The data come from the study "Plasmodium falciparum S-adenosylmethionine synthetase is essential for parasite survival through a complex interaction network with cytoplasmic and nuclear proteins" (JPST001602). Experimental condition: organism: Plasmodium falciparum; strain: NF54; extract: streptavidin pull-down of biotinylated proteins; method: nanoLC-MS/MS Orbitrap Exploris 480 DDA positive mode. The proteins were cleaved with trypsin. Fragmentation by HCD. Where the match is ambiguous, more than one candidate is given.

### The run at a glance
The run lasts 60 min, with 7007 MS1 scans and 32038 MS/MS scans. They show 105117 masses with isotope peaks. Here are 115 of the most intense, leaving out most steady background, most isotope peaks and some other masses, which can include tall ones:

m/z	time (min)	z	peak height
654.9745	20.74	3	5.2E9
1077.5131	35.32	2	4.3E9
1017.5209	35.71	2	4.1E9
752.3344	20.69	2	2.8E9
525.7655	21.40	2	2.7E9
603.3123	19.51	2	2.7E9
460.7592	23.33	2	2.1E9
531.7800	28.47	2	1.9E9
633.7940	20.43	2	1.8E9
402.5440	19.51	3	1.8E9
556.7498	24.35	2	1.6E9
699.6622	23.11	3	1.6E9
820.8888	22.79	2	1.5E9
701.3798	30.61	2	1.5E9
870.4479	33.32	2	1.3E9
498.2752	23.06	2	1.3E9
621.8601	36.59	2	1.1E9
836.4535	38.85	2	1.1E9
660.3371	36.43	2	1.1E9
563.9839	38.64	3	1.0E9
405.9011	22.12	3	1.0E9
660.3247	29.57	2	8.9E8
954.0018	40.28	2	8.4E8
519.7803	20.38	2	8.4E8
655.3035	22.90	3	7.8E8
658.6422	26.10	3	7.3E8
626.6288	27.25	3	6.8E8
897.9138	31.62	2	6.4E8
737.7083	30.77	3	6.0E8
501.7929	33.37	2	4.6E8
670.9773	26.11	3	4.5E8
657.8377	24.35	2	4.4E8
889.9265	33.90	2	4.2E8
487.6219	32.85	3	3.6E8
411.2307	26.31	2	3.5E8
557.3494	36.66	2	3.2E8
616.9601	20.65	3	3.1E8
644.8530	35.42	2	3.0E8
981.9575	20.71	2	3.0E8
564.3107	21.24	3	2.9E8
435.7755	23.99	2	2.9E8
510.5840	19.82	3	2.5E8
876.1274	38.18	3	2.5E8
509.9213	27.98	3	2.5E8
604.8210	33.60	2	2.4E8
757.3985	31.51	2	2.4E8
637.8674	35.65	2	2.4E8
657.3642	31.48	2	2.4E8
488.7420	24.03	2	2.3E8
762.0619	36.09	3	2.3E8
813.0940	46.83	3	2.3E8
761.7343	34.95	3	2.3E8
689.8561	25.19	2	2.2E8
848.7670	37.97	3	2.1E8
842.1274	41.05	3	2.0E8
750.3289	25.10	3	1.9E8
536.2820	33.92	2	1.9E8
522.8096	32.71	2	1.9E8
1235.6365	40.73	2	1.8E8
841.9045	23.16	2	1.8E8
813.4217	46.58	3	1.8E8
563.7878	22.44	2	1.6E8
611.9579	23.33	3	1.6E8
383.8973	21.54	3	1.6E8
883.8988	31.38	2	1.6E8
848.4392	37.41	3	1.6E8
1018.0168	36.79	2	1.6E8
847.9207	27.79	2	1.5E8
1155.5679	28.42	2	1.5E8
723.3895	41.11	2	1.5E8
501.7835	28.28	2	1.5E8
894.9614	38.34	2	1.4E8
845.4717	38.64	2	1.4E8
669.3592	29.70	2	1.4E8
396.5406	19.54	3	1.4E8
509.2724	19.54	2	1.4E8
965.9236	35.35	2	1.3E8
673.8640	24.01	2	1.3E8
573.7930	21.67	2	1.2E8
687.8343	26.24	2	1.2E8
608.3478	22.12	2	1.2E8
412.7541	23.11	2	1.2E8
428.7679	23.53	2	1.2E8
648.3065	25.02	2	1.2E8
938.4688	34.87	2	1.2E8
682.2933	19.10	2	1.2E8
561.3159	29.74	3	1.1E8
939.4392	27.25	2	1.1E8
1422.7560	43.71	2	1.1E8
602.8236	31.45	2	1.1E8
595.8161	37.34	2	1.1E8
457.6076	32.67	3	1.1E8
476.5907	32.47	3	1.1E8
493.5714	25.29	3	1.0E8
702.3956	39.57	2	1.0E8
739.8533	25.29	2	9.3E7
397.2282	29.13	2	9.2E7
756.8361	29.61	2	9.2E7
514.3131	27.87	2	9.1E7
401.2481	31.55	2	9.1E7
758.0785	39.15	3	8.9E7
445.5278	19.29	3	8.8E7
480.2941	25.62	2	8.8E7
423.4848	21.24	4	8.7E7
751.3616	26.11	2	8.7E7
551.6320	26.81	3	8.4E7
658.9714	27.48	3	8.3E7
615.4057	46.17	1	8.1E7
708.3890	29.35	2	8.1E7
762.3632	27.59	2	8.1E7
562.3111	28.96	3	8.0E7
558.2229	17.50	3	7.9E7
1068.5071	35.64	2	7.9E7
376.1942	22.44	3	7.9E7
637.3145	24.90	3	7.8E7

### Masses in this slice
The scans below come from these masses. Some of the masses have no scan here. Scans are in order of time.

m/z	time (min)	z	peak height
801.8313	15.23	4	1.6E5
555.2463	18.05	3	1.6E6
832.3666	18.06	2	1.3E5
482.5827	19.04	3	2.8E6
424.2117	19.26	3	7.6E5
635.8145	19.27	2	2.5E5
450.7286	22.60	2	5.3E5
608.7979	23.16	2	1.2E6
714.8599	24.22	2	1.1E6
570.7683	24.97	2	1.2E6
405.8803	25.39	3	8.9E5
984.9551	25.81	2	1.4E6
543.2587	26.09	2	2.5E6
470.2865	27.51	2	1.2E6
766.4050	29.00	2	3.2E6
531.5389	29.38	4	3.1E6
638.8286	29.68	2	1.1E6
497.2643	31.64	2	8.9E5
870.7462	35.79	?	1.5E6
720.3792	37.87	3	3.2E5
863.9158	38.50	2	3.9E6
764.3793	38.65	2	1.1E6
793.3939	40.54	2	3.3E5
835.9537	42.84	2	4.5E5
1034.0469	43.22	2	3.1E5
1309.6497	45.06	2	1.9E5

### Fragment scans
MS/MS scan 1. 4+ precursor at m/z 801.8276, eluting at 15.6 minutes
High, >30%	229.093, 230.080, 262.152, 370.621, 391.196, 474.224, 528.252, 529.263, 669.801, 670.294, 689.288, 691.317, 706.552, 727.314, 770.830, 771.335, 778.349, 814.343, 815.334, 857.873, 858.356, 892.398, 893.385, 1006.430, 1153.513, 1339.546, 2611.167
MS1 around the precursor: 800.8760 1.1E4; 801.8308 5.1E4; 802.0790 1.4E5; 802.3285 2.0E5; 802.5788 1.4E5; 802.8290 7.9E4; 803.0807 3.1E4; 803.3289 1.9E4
Assignment: SKEEMSNNNNNNNSSSN[Deamidated]GGAFNNSYHESR 0.95
Peak identities: internal-NN = 229.09, internal-N[Deamidated]GG = 230.08, y2 = 262.15, y3 = 391.20, b4 = 474.22, y4 = 528.25, y12^2 = 669.80, y5 = 691.32, y13^2 = 727.31, y14^2 = 770.83, y14^2+i = 771.34, y6 = 778.35, y15^2 = 814.34, y16^2 = 857.87, y7 = 892.40, y8 = 1006.43, y9 = 1153.51

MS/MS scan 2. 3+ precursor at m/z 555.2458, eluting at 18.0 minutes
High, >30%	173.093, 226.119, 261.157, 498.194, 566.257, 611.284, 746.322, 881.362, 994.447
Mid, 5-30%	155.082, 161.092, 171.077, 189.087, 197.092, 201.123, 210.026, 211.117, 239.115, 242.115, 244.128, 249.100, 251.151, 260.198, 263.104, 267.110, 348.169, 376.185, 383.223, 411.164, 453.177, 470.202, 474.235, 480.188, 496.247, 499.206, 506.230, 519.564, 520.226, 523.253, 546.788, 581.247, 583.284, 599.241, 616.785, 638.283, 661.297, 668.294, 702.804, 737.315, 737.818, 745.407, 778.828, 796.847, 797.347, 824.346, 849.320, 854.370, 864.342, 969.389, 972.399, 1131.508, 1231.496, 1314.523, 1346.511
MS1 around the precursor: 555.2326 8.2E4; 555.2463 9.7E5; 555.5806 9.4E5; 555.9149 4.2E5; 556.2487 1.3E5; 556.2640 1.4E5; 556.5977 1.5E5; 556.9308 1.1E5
Assignment: ATSGDTHLGGEDFDNK 0.99
Peak identities: b2-H2O = 155.08, internal-TS-CO = 161.09, internal-TS-H2O = 171.08, b2 = 173.09, internal-TS = 189.09, internal-TH = 239.12, b3-H2O = 242.12, y2-NH3 = 244.13, internal-HL = 251.15, y2 = 261.16, internal-DF = 263.10, y3 = 376.19, internal-GDTH = 411.16, y4-NH3 = 506.23, y4 = 523.25, y10^2 = 566.26, y11^2 = 616.79, y5 = 638.28, y13^2 = 702.80, y14-H2O^2 = 737.32, y14-NH3^2 = 737.82, y14^2 = 746.32, y15^2 = 796.85, y15^2+i = 797.35, y7 = 824.35, y8-NH3 = 864.34, y8 = 881.36, y9 = 994.45, y10 = 1131.51

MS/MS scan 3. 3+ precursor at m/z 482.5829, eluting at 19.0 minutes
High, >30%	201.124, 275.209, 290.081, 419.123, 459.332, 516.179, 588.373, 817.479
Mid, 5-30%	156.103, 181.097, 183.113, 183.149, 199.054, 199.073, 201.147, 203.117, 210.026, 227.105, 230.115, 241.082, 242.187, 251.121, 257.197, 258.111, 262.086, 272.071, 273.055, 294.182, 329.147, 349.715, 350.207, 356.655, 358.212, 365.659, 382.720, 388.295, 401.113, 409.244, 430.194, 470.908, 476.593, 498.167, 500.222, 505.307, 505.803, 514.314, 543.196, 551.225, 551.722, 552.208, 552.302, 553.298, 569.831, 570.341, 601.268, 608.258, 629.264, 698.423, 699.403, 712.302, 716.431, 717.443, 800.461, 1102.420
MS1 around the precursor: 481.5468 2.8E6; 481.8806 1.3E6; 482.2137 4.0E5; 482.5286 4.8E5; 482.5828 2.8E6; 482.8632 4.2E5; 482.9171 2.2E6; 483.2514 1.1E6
Assignment: C[Carbamidomethyl]EEPLTQEAIKK 0.99
Peak identities: internal-EP = 227.11, internal-TQ = 230.12, internal-IK = 242.19, y2-H2O = 257.20, internal-QE = 258.11, a2 = 262.09, b2-H2O = 272.07, y2 = 275.21, b2 = 290.08, internal-QEA = 329.15, y6-H2O^2 = 349.72, y6-NH3^2 = 350.21, y3 = 388.30, b3-H2O = 401.11, y7^2 = 409.24, b3 = 419.12, internal-TQEA = 430.19, y4 = 459.33, b4-H2O = 498.17, y9-H2O^2 = 505.31, y9-NH3^2 = 505.80, y9^2 = 514.31, b4 = 516.18, y10-H2O^2 = 569.83, y5 = 588.37, a5 = 601.27, b5 = 629.26, y6-H2O = 698.42, y6-NH3 = 699.40, b6-H2O = 712.30, y6 = 716.43, y7-NH3 = 800.46, y7 = 817.48

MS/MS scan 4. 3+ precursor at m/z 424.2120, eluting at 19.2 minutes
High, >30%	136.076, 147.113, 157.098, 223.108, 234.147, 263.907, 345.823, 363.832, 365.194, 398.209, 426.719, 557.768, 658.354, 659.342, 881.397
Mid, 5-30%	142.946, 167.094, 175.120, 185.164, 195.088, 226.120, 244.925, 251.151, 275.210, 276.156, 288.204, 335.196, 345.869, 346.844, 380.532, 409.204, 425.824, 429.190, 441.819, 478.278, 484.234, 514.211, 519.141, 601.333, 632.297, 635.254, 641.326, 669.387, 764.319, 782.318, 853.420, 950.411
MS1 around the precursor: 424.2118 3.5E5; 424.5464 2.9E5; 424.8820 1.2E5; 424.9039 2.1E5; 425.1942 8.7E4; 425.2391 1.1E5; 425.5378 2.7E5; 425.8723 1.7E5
Assignment: GVFDGHGGPNVSK 0.99
Peak identities: y1 = 147.11, b2 = 157.10, y2 = 234.15, y8^2 = 398.21, y9^2 = 426.72, y10^2 = 484.23, y11^2 = 557.77, y6 = 601.33, y7-NH3 = 641.33, y7 = 658.35

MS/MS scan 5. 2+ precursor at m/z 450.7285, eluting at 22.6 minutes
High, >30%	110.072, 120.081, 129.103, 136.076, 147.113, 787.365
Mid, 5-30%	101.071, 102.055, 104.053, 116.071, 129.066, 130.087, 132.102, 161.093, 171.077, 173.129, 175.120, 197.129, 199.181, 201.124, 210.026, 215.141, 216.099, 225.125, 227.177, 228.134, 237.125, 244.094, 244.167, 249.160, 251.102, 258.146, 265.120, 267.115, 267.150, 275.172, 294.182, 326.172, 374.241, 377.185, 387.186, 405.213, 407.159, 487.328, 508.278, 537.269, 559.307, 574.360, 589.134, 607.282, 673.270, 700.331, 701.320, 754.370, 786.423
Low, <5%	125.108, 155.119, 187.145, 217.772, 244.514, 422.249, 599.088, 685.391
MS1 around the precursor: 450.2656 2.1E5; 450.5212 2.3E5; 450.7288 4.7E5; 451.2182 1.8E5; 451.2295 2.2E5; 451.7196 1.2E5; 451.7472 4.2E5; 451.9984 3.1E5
Assignment: LSYDQFK 0.99
Peak identities: immonium Q = 101.07, immonium F = 120.08, y1-H2O = 129.10, y1-NH3 = 130.09, immonium Y = 136.08, y1 = 147.11, a2 = 173.13, b2 = 201.12, internal-DQ-CO = 216.10, internal-DQ = 244.09, internal-SY = 251.10, y2 = 294.18, y3-NH3 = 405.21, internal-YDQ = 407.16, y4 = 537.27, y5 = 700.33, y6 = 787.37

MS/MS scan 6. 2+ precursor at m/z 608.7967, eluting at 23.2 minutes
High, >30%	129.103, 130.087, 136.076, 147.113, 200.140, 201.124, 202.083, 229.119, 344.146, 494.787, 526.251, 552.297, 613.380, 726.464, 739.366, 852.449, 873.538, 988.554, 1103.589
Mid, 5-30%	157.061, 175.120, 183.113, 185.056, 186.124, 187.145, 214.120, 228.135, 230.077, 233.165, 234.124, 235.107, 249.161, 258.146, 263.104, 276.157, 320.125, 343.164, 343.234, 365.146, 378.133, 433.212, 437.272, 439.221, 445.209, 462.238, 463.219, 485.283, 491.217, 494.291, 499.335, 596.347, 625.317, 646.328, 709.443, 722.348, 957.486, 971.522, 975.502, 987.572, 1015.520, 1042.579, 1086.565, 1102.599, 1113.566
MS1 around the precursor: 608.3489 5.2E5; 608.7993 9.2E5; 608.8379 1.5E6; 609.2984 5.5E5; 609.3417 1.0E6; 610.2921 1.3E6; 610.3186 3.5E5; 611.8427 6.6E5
Assignment: SNYLNVSYEK 0.99
Peak identities: y1-H2O = 129.10, y1-NH3 = 130.09, immonium Y = 136.08, y1 = 147.11, b2-NH3 = 185.06, b2 = 202.08, y2-H2O = 258.15, y2 = 276.16, b3 = 365.15, y3 = 439.22, y4 = 526.25, y5 = 625.32, y6 = 739.37, y7 = 852.45, y8 = 1015.52

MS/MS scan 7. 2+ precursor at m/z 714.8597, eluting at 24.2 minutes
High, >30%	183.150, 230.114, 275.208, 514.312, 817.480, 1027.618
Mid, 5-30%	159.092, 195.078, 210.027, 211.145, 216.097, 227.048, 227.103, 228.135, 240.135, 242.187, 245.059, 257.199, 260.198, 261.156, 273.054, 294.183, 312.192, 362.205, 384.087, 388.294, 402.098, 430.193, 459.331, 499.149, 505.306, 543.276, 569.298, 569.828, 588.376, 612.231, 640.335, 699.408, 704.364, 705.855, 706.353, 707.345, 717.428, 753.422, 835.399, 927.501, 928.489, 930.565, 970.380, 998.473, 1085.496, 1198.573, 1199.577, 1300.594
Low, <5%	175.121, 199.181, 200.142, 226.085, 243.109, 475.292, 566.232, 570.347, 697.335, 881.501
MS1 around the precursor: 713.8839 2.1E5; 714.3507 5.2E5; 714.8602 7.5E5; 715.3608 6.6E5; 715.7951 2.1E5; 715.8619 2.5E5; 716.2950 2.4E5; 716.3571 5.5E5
Relative to scan 3, this peptide measures about 17.02 Da lighter. The peaks in common include that scan's y2, y3, y4, y5, y7 and y9^2. Shifted by that mass: scan 3's b2 to 273.05, b3 to 402.10, b4 to 499.15, b5 to 612.23.
Assignment: C[Pyro-carbamidomethyl]EEPLTQEAIKK 0.75
Peak identities: internal-PL-CO = 183.15, internal-PL = 211.15, internal-EP = 227.10, internal-TQ = 230.11, internal-IK = 242.19, a2 = 245.06, y2-H2O = 257.20, b2 = 273.05, y2 = 275.21, internal-PLT-H2O = 294.18, internal-PLT = 312.19, b3-H2O = 384.09, y3 = 388.29, b3 = 402.10, internal-TQEA = 430.19, y4 = 459.33, b4 = 499.15, y9-H2O^2 = 505.31, y9^2 = 514.31, internal-PLTQE = 569.30, y10-H2O^2 = 569.83, y5 = 588.38, b5 = 612.23, internal-PLTQEA = 640.34, y6-NH3 = 699.41, p-H2O^2 = 705.86, p-H2O^2+i = 706.35, y7 = 817.48, y8 = 930.57, b8 = 970.38, y9 = 1027.62

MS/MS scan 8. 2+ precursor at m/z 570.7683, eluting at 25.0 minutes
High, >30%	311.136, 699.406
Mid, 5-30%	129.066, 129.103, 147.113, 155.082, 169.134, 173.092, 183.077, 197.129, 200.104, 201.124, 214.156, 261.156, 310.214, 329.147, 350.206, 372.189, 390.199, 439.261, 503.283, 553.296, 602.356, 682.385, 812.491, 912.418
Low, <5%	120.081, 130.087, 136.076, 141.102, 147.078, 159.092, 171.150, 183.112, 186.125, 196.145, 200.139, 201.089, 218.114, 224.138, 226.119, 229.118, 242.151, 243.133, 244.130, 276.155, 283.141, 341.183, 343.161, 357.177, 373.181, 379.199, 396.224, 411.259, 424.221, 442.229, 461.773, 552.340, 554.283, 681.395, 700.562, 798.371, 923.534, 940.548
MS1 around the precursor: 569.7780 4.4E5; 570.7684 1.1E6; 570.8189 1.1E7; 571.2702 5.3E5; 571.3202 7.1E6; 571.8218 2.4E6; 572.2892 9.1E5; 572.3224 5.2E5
Assignment: DINVEMYEK 0.65
Peak identities: y1-H2O = 129.10, y1-NH3 = 130.09, immonium Y = 136.08, y1 = 147.11, a2 = 201.12, b2 = 229.12, y2 = 276.16, b3 = 343.16, b4-H2O = 424.22, b4 = 442.23, y6 = 798.37, y7 = 912.42
Probably co-isolated: EAQLPVIENK (2+), giving b2 = 201.09, y2 = 261.16, b3 = 329.15, y3 = 390.20, y4 = 503.28, y6 = 699.41, y7 = 812.49, y8 = 940.55

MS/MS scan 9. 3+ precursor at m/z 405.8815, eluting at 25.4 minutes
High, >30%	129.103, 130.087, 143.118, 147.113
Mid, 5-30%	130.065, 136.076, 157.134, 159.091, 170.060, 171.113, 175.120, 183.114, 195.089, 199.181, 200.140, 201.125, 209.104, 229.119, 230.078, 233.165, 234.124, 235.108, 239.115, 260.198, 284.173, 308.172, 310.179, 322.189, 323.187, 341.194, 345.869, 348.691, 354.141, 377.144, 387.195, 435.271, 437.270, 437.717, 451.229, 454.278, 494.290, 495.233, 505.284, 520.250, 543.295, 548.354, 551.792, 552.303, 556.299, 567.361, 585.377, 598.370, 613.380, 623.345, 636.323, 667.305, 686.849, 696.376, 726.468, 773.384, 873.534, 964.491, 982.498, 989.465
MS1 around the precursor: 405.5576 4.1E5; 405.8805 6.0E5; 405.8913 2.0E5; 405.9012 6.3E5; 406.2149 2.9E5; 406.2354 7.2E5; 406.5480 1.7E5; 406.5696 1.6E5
Assignment: IIDTHMMNLK 0.99
Peak identities: y1-H2O = 129.10, y1-NH3 = 130.09, y1 = 147.11, a2 = 199.18, y2 = 260.20, y6^2 = 387.20, y7^2 = 437.72, y8^2 = 495.23, y4 = 505.28, y5 = 636.32, y6 = 773.38, y8 = 989.47

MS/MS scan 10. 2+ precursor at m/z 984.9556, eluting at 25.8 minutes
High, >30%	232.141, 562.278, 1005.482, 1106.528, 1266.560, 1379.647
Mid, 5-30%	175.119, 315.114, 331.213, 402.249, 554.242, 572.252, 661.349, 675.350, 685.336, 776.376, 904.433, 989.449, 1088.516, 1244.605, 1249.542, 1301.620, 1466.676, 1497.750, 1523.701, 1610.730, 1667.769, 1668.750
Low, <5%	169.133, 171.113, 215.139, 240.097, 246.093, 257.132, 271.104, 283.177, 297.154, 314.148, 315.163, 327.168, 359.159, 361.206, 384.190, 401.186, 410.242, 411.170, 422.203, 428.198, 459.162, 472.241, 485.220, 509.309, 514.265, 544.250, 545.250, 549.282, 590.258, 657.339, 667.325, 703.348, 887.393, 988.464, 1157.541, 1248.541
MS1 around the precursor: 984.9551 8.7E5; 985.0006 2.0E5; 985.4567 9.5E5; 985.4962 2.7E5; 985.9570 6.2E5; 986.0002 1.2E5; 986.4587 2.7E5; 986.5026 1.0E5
Assignment: IGMGSGSIC[Carbamidomethyl]TTQDVC[Carbamidomethyl]AVGR 0.99
Peak identities: b2 = 171.11, y1 = 175.12, y2 = 232.14, internal-GMG = 246.09, y3 = 331.21, y4 = 402.25, b5-H2O = 428.20, b6-H2O = 485.22, y5-NH3 = 545.25, y5 = 562.28, b7-H2O = 572.25, b7 = 590.26, y6 = 661.35, a8 = 675.35, b8-H2O = 685.34, b8 = 703.35, y7 = 776.38, y8 = 904.43, y9-NH3 = 988.46, y9 = 1005.48, y10-H2O = 1088.52, y10 = 1106.53, y11-H2O = 1248.54, y11-NH3 = 1249.54, y11 = 1266.56, y12 = 1379.65, y13 = 1466.68, y14 = 1523.70, y15 = 1610.73, y16 = 1667.77

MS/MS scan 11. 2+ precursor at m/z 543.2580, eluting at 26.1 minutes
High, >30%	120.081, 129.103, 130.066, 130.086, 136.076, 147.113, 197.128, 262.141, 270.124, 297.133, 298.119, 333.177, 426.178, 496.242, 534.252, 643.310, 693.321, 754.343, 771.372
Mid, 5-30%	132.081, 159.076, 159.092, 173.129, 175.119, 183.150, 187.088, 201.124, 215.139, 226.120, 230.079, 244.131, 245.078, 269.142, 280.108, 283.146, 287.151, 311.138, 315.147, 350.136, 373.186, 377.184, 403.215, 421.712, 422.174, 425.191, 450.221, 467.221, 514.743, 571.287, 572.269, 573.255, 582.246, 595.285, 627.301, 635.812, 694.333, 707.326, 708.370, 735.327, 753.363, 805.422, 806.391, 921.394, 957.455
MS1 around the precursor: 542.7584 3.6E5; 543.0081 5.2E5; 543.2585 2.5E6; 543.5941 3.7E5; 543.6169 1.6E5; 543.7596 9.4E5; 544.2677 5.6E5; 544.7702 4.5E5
Assignment: QWQFYADK 0.99
Peak identities: immonium F = 120.08, y1-H2O = 129.10, y1-NH3 = 130.09, immonium Y = 136.08, y1 = 147.11, immonium W = 159.09, y2-H2O = 244.13, y2 = 262.14, internal-FY-CO = 283.15, a2 = 287.15, b2-H2O = 297.13, b2-NH3 = 298.12, internal-FY = 311.14, b2 = 315.15, y3 = 333.18, internal-YAD = 350.14, y6-H2O^2 = 377.18, b3-H2O = 425.19, b3-NH3 = 426.18, y4 = 496.24, p-H2O^2 = 534.25, b4-H2O = 572.27, y5 = 643.31, b5-H2O = 735.33, y6-H2O = 753.36, y6-NH3 = 754.34, y6 = 771.37, b7-H2O = 921.39, y7 = 957.46

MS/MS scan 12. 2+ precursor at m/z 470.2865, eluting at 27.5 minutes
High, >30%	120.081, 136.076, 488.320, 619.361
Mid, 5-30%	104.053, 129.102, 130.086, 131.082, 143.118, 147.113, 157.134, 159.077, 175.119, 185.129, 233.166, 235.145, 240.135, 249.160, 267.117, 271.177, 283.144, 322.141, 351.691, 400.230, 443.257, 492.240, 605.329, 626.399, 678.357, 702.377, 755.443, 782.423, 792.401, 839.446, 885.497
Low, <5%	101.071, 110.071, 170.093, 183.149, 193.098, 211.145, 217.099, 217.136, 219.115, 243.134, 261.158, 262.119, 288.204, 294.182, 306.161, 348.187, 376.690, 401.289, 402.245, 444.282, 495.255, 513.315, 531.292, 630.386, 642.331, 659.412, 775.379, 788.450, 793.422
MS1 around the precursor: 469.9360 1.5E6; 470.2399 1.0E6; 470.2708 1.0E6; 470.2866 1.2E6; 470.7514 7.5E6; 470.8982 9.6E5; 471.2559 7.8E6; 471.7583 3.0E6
Assignment: ALEILPQR 0.90
Peak identities: immonium Q = 101.07, a2 = 157.13, y1 = 175.12, b2 = 185.13, y3 = 400.23, y4 = 513.32, y5 = 626.40, y6 = 755.44
Probably co-isolated: FNFENIR (2+), giving b2 = 262.12, y2 = 288.20, y3 = 402.25, y4 = 531.29, y5 = 678.36, y6 = 792.40

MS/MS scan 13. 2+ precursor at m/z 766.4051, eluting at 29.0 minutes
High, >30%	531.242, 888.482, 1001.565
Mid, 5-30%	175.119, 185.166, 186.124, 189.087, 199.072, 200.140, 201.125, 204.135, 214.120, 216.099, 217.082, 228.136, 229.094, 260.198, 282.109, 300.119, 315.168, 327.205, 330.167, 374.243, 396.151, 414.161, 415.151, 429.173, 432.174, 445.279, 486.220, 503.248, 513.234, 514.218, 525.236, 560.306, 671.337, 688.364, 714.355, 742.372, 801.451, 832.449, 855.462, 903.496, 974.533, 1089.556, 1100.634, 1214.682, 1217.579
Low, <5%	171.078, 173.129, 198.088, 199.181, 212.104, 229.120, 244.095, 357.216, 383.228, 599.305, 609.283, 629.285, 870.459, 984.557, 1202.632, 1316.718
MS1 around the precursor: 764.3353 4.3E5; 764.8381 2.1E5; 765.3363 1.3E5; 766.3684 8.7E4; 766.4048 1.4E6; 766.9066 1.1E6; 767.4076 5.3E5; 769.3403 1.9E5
Assignment: DTTNVLSIQDANIK 0.99
Peak identities: internal-LS-CO = 173.13, internal-NV-CO = 186.12, a2 = 189.09, internal-TN-H2O = 198.09, b2-H2O = 199.07, internal-NI-CO = 200.14, internal-LS = 201.13, internal-NV = 214.12, internal-TN = 216.10, b2 = 217.08, internal-NI = 228.14, internal-QD = 244.10, y2 = 260.20, b3-H2O = 300.12, internal-TNV = 315.17, internal-NVL = 327.21, y3-NH3 = 357.22, y3 = 374.24, b4-H2O = 414.16, b4-NH3 = 415.15, internal-QDAN = 429.17, b4 = 432.17, y4 = 445.28, a5 = 503.25, b5-H2O = 513.23, b5-NH3 = 514.22, b5 = 531.24, y5 = 560.31, y6-NH3 = 671.34, y6 = 688.36, y7 = 801.45, y8 = 888.48, y9 = 1001.57, y10 = 1100.63, y11 = 1214.68

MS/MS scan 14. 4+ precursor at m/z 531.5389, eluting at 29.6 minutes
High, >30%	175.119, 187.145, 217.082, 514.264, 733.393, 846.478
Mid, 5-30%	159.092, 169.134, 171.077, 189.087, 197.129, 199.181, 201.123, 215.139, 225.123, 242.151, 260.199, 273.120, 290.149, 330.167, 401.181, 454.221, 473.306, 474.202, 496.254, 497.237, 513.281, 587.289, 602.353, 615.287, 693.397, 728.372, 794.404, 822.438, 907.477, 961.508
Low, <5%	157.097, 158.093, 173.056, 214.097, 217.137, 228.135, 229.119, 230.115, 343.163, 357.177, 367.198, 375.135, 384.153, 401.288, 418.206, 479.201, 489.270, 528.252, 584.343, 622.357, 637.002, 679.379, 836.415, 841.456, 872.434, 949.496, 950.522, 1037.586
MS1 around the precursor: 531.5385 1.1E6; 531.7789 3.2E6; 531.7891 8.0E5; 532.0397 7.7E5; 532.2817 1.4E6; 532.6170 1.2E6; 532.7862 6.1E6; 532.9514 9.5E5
Assignment: TITGFQTHVTPVLLSHTDR 0.90
Peak identities: y1-NH3 = 158.09, y1 = 175.12, a2 = 187.15, b2-H2O = 197.13, b2 = 215.14, y2-NH3 = 273.12, y2 = 290.15, y4 = 528.25, y5 = 615.29, y17^3 = 637.00, y6 = 728.37, y7 = 841.46, y9 = 1037.59
Probably co-isolated: TDLMENVIK (2+), giving b2 = 217.08, y2 = 260.20, b3 = 330.17, y4 = 473.31, y5 = 602.35, y6 = 733.39, y7 = 846.48, y8 = 961.51

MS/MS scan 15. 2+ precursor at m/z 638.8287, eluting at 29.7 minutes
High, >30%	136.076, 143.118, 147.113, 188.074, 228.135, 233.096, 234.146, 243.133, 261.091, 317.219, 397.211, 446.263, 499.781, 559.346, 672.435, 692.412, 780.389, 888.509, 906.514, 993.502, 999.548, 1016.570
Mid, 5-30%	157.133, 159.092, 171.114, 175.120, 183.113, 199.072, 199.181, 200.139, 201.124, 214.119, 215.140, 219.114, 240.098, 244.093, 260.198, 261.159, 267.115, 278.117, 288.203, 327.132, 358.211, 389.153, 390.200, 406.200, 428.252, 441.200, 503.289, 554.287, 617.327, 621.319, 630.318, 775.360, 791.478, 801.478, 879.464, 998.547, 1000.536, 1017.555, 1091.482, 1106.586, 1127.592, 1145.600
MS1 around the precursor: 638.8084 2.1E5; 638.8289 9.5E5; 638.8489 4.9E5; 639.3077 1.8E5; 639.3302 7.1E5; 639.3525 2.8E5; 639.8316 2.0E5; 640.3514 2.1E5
Assignment: MEQSELLEGLK 0.99
Peak identities: internal-GL-CO = 143.12, y1 = 147.11, internal-GL = 171.11, internal-EL-CO = 215.14, a2 = 233.10, internal-EL = 243.13, y2 = 260.20, b2 = 261.09, y3 = 317.22, b3 = 389.15, y4-H2O = 428.25, y4 = 446.26, y9-H2O^2 = 499.78, y5 = 559.35, p-NH3^2 = 630.32, y6 = 672.44, y7 = 801.48, y8 = 888.51, y9-H2O = 998.55, y9-NH3 = 999.55, y9 = 1016.57, y10-H2O = 1127.59, y10 = 1145.60

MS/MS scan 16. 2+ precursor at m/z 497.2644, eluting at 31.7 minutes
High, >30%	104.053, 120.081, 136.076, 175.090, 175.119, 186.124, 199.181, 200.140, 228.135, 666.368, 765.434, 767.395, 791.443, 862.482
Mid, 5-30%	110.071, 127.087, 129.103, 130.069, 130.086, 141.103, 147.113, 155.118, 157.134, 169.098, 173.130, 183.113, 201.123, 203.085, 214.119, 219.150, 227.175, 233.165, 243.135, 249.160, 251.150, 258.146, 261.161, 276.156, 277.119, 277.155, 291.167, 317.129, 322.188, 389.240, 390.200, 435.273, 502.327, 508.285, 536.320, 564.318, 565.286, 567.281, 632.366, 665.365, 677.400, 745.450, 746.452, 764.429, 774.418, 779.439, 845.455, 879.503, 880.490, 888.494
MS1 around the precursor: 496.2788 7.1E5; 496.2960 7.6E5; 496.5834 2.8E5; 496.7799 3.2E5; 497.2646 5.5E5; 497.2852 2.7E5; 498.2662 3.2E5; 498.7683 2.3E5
Assignment: MANLEIFR 0.99
Peak identities: immonium M = 104.05, immonium F = 120.08, a2 = 175.09, y1 = 175.12, b2 = 203.09, b3 = 317.13, y2 = 322.19, y3 = 435.27, y4 = 564.32, y5 = 677.40, y6-NH3 = 774.42, y6 = 791.44, y7-NH3 = 845.46, y7 = 862.48

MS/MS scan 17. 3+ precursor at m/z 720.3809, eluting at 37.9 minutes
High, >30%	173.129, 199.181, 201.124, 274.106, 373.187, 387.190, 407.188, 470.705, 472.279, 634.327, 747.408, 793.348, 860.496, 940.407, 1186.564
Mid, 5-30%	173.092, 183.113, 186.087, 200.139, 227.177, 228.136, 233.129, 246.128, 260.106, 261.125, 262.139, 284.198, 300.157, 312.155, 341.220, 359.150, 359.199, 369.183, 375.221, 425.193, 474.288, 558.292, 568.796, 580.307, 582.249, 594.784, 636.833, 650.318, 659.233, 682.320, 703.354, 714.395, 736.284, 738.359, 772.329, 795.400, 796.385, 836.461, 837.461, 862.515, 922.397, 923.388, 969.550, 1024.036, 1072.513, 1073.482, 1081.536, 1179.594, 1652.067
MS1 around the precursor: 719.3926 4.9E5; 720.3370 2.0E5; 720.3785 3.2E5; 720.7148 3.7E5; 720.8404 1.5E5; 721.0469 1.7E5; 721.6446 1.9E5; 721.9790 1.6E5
Assignment: ISENTHLYNNILLC[Carbamidomethyl]VIDK 0.99
Peak identities: a2 = 173.13, b2-H2O = 183.11, b2 = 201.12, y2 = 262.14, b3-H2O = 312.16, internal-NIL = 341.22, y3 = 375.22, y4 = 474.29, y5 = 634.33, b11^2 = 650.32, b6 = 682.32, y6 = 747.41, b7 = 795.40, y7 = 860.50, b9 = 1072.51, b10 = 1186.56

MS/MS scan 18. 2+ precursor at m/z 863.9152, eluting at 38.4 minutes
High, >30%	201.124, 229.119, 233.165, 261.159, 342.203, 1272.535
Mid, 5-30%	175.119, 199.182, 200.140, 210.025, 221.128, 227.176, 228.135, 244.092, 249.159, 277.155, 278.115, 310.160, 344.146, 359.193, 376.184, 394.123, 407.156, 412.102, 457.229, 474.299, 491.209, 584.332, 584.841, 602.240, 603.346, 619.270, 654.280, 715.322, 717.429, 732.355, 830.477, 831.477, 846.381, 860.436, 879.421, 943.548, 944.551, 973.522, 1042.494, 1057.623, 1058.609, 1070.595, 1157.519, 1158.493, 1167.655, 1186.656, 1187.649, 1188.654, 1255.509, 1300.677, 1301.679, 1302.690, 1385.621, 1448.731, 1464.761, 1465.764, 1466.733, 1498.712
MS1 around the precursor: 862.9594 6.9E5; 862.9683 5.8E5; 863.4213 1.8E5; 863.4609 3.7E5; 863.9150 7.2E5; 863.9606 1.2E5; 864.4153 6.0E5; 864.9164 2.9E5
Assignment: DILLDDYFLQDDNK 0.99
Peak identities: internal-IL-CO = 199.18, a2 = 201.12, internal-IL = 227.18, b2 = 229.12, internal-QD = 244.09, y2 = 261.16, b3 = 342.20, internal-LDD = 344.15, y3 = 376.18, internal-DDY = 394.12, internal-LLDD = 457.23, y4 = 491.21, y5-NH3 = 602.24, y5 = 619.27, y6-NH3 = 715.32, y6 = 732.36, y7 = 879.42, y8 = 1042.49, y9 = 1157.52, y10-NH3 = 1255.51, y10 = 1272.54, y11 = 1385.62, y12 = 1498.71

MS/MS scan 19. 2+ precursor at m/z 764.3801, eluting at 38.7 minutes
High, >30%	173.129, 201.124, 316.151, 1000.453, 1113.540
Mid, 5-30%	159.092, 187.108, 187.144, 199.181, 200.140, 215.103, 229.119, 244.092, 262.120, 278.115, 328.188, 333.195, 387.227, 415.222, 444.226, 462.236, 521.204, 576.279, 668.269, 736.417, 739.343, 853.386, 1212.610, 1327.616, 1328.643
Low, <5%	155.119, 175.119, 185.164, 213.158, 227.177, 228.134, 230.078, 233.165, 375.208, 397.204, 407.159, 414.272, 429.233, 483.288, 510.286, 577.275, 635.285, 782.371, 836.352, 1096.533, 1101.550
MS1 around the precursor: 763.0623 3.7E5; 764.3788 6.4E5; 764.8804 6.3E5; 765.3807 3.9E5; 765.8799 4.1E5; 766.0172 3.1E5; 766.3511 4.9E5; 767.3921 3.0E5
Assignment: SLDVLFNYNEWK 0.99
Peak identities: immonium W = 159.09, a2 = 173.13, internal-VL-CO = 185.16, internal-DV-CO = 187.11, b2 = 201.12, internal-VL = 213.16, internal-DV = 215.10, internal-LD = 229.12, internal-NE = 244.09, internal-FN = 262.12, internal-NY = 278.12, b3 = 316.15, internal-LDV = 328.19, y2 = 333.20, a4 = 387.23, internal-YNE = 407.16, b4 = 415.22, y3-H2O = 444.23, y3 = 462.24, internal-NYNE = 521.20, y4 = 576.28, y5 = 739.34, y6-NH3 = 836.35, y6 = 853.39, y7 = 1000.45, y8 = 1113.54, y9 = 1212.61

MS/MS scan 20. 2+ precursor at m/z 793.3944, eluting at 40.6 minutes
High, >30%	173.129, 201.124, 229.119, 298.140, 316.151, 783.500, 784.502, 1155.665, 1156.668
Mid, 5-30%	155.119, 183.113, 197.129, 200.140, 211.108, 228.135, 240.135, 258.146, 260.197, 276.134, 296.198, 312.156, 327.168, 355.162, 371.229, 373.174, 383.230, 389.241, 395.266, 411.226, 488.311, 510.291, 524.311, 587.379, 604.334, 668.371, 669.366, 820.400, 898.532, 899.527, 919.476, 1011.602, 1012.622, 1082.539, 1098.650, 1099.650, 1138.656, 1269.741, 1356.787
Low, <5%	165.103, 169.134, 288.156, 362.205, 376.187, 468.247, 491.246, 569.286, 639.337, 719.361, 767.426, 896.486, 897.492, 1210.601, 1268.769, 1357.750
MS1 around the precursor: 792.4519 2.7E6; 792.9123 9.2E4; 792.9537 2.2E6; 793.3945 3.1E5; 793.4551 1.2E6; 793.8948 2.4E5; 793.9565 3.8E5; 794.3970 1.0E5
Assignment: DLFQYVTDLENTK 0.99
Peak identities: a2 = 201.12, b2-H2O = 211.11, b2 = 229.12, internal-VTD-H2O = 298.14, internal-VTD = 316.15, y3 = 362.21, b3 = 376.19, y4 = 491.25, y5 = 604.33, y6 = 719.36, y7 = 820.40, y8 = 919.48, y9 = 1082.54, y10 = 1210.60

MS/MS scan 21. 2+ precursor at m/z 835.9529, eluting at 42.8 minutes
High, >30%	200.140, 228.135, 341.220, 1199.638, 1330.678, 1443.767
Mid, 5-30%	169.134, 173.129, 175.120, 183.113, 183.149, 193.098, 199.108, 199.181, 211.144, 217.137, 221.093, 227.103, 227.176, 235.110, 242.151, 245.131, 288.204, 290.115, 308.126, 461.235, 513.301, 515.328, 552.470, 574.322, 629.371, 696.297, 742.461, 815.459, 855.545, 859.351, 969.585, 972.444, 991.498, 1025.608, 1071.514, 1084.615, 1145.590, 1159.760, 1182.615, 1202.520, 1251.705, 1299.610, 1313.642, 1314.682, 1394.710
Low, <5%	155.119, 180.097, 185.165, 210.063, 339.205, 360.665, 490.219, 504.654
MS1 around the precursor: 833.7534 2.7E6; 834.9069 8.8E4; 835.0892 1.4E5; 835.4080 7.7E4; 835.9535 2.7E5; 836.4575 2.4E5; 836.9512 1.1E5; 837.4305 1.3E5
Assignment: NILMDDNLLNNIIR 0.99
Peak identities: y1 = 175.12, a2 = 200.14, internal-LM-CO = 217.14, b2 = 228.14, internal-LM = 245.13, y2 = 288.20, b3 = 341.22, y4 = 515.33, y5 = 629.37, y6 = 742.46, y7 = 855.55, y8 = 969.59, y9 = 1084.62, y10-NH3 = 1182.62, y10 = 1199.64, y11 = 1330.68, y12 = 1443.77
Probably co-isolated: LLFPMVLYNDEYR (2+), giving b2 = 227.18, y5 = 696.30, y7 = 972.44, y8 = 1071.51, y10 = 1299.61

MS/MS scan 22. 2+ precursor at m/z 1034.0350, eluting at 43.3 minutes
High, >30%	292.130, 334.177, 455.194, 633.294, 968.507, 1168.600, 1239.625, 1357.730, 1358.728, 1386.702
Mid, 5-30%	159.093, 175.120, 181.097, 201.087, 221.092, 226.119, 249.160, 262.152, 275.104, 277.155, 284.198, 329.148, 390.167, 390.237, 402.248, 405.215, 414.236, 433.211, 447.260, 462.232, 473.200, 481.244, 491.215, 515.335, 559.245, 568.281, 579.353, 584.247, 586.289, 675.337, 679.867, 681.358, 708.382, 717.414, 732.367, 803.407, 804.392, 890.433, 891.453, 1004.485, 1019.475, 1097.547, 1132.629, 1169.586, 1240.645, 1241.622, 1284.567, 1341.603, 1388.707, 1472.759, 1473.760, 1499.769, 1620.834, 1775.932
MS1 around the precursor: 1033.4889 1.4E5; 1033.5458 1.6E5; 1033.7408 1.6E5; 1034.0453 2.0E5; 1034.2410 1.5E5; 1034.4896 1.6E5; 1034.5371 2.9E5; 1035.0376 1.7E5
Assignment: YQYLLFAAEPYETIAFK 0.99
Peak identities: b2-NH3 = 275.10, y2-NH3 = 277.16, b2 = 292.13, internal-EPY = 390.17, internal-YLL = 390.24, internal-QYL = 405.22, b3 = 455.19, internal-PYET = 491.22, b4 = 568.28, y5 = 579.35, internal-PYETIA = 675.34, b5 = 681.36, y6 = 708.38, y8 = 968.51, y9 = 1097.55, y10 = 1168.60, y11 = 1239.63, y12 = 1386.70, y13 = 1499.77, y15 = 1775.93
Probably co-isolated: YGILFDPQTSGGLMAIVQR (2+), giving y1 = 175.12, b2 = 221.09, b3 = 334.18, y3 = 402.25, b4 = 447.26, y4 = 515.34, y13 = 1357.73, y14 = 1472.76

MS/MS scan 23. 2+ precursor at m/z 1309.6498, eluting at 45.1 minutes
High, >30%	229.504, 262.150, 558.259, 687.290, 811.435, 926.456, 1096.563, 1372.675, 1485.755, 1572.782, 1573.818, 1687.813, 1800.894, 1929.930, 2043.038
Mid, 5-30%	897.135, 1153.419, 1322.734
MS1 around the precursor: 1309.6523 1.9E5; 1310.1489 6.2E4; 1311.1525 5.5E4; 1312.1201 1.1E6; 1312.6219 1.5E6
Assignment: SSTQATIEIDSLFEGIDYSVTVSR 0.90
Peak identities: y2 = 262.15, b6-H2O = 558.26, y7 = 811.44, y8 = 926.46, y10 = 1096.56, y12 = 1372.68, y13 = 1485.76, y14 = 1572.78, y15 = 1687.81, y16 = 1800.89, y17 = 1929.93, y18 = 2043.04

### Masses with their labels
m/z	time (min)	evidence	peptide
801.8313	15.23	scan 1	SKEEMSNNNNNNNSSSN[Deamidated]GGAFNNSYHESR
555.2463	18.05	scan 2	ATSGDTHLGGEDFDNK
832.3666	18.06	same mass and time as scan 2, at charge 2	ATSGDTHLGGEDFDNK
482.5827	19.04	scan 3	C[Carbamidomethyl]EEPLTQEAIKK
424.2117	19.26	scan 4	GVFDGHGGPNVSK
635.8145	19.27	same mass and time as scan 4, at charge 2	GVFDGHGGPNVSK
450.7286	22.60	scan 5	LSYDQFK
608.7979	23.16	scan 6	SNYLNVSYEK
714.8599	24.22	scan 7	C[Pyro-carbamidomethyl]EEPLTQEAIKK (uncertain)
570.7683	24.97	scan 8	DINVEMYEK (uncertain)
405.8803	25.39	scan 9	IIDTHMMNLK
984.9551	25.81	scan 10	IGMGSGSIC[Carbamidomethyl]TTQDVC[Carbamidomethyl]AVGR
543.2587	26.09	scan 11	QWQFYADK
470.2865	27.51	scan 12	ALEILPQR
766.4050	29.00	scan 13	DTTNVLSIQDANIK
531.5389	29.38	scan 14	TITGFQTHVTPVLLSHTDR
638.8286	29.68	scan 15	MEQSELLEGLK
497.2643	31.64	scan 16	MANLEIFR
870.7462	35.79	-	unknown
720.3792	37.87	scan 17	ISENTHLYNNILLC[Carbamidomethyl]VIDK
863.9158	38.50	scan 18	DILLDDYFLQDDNK
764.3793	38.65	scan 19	SLDVLFNYNEWK
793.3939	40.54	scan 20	DLFQYVTDLENTK
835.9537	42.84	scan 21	NILMDDNLLNNIIR
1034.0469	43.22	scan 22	YQYLLFAAEPYETIAFK
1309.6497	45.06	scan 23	SSTQATIEIDSLFEGIDYSVTVSR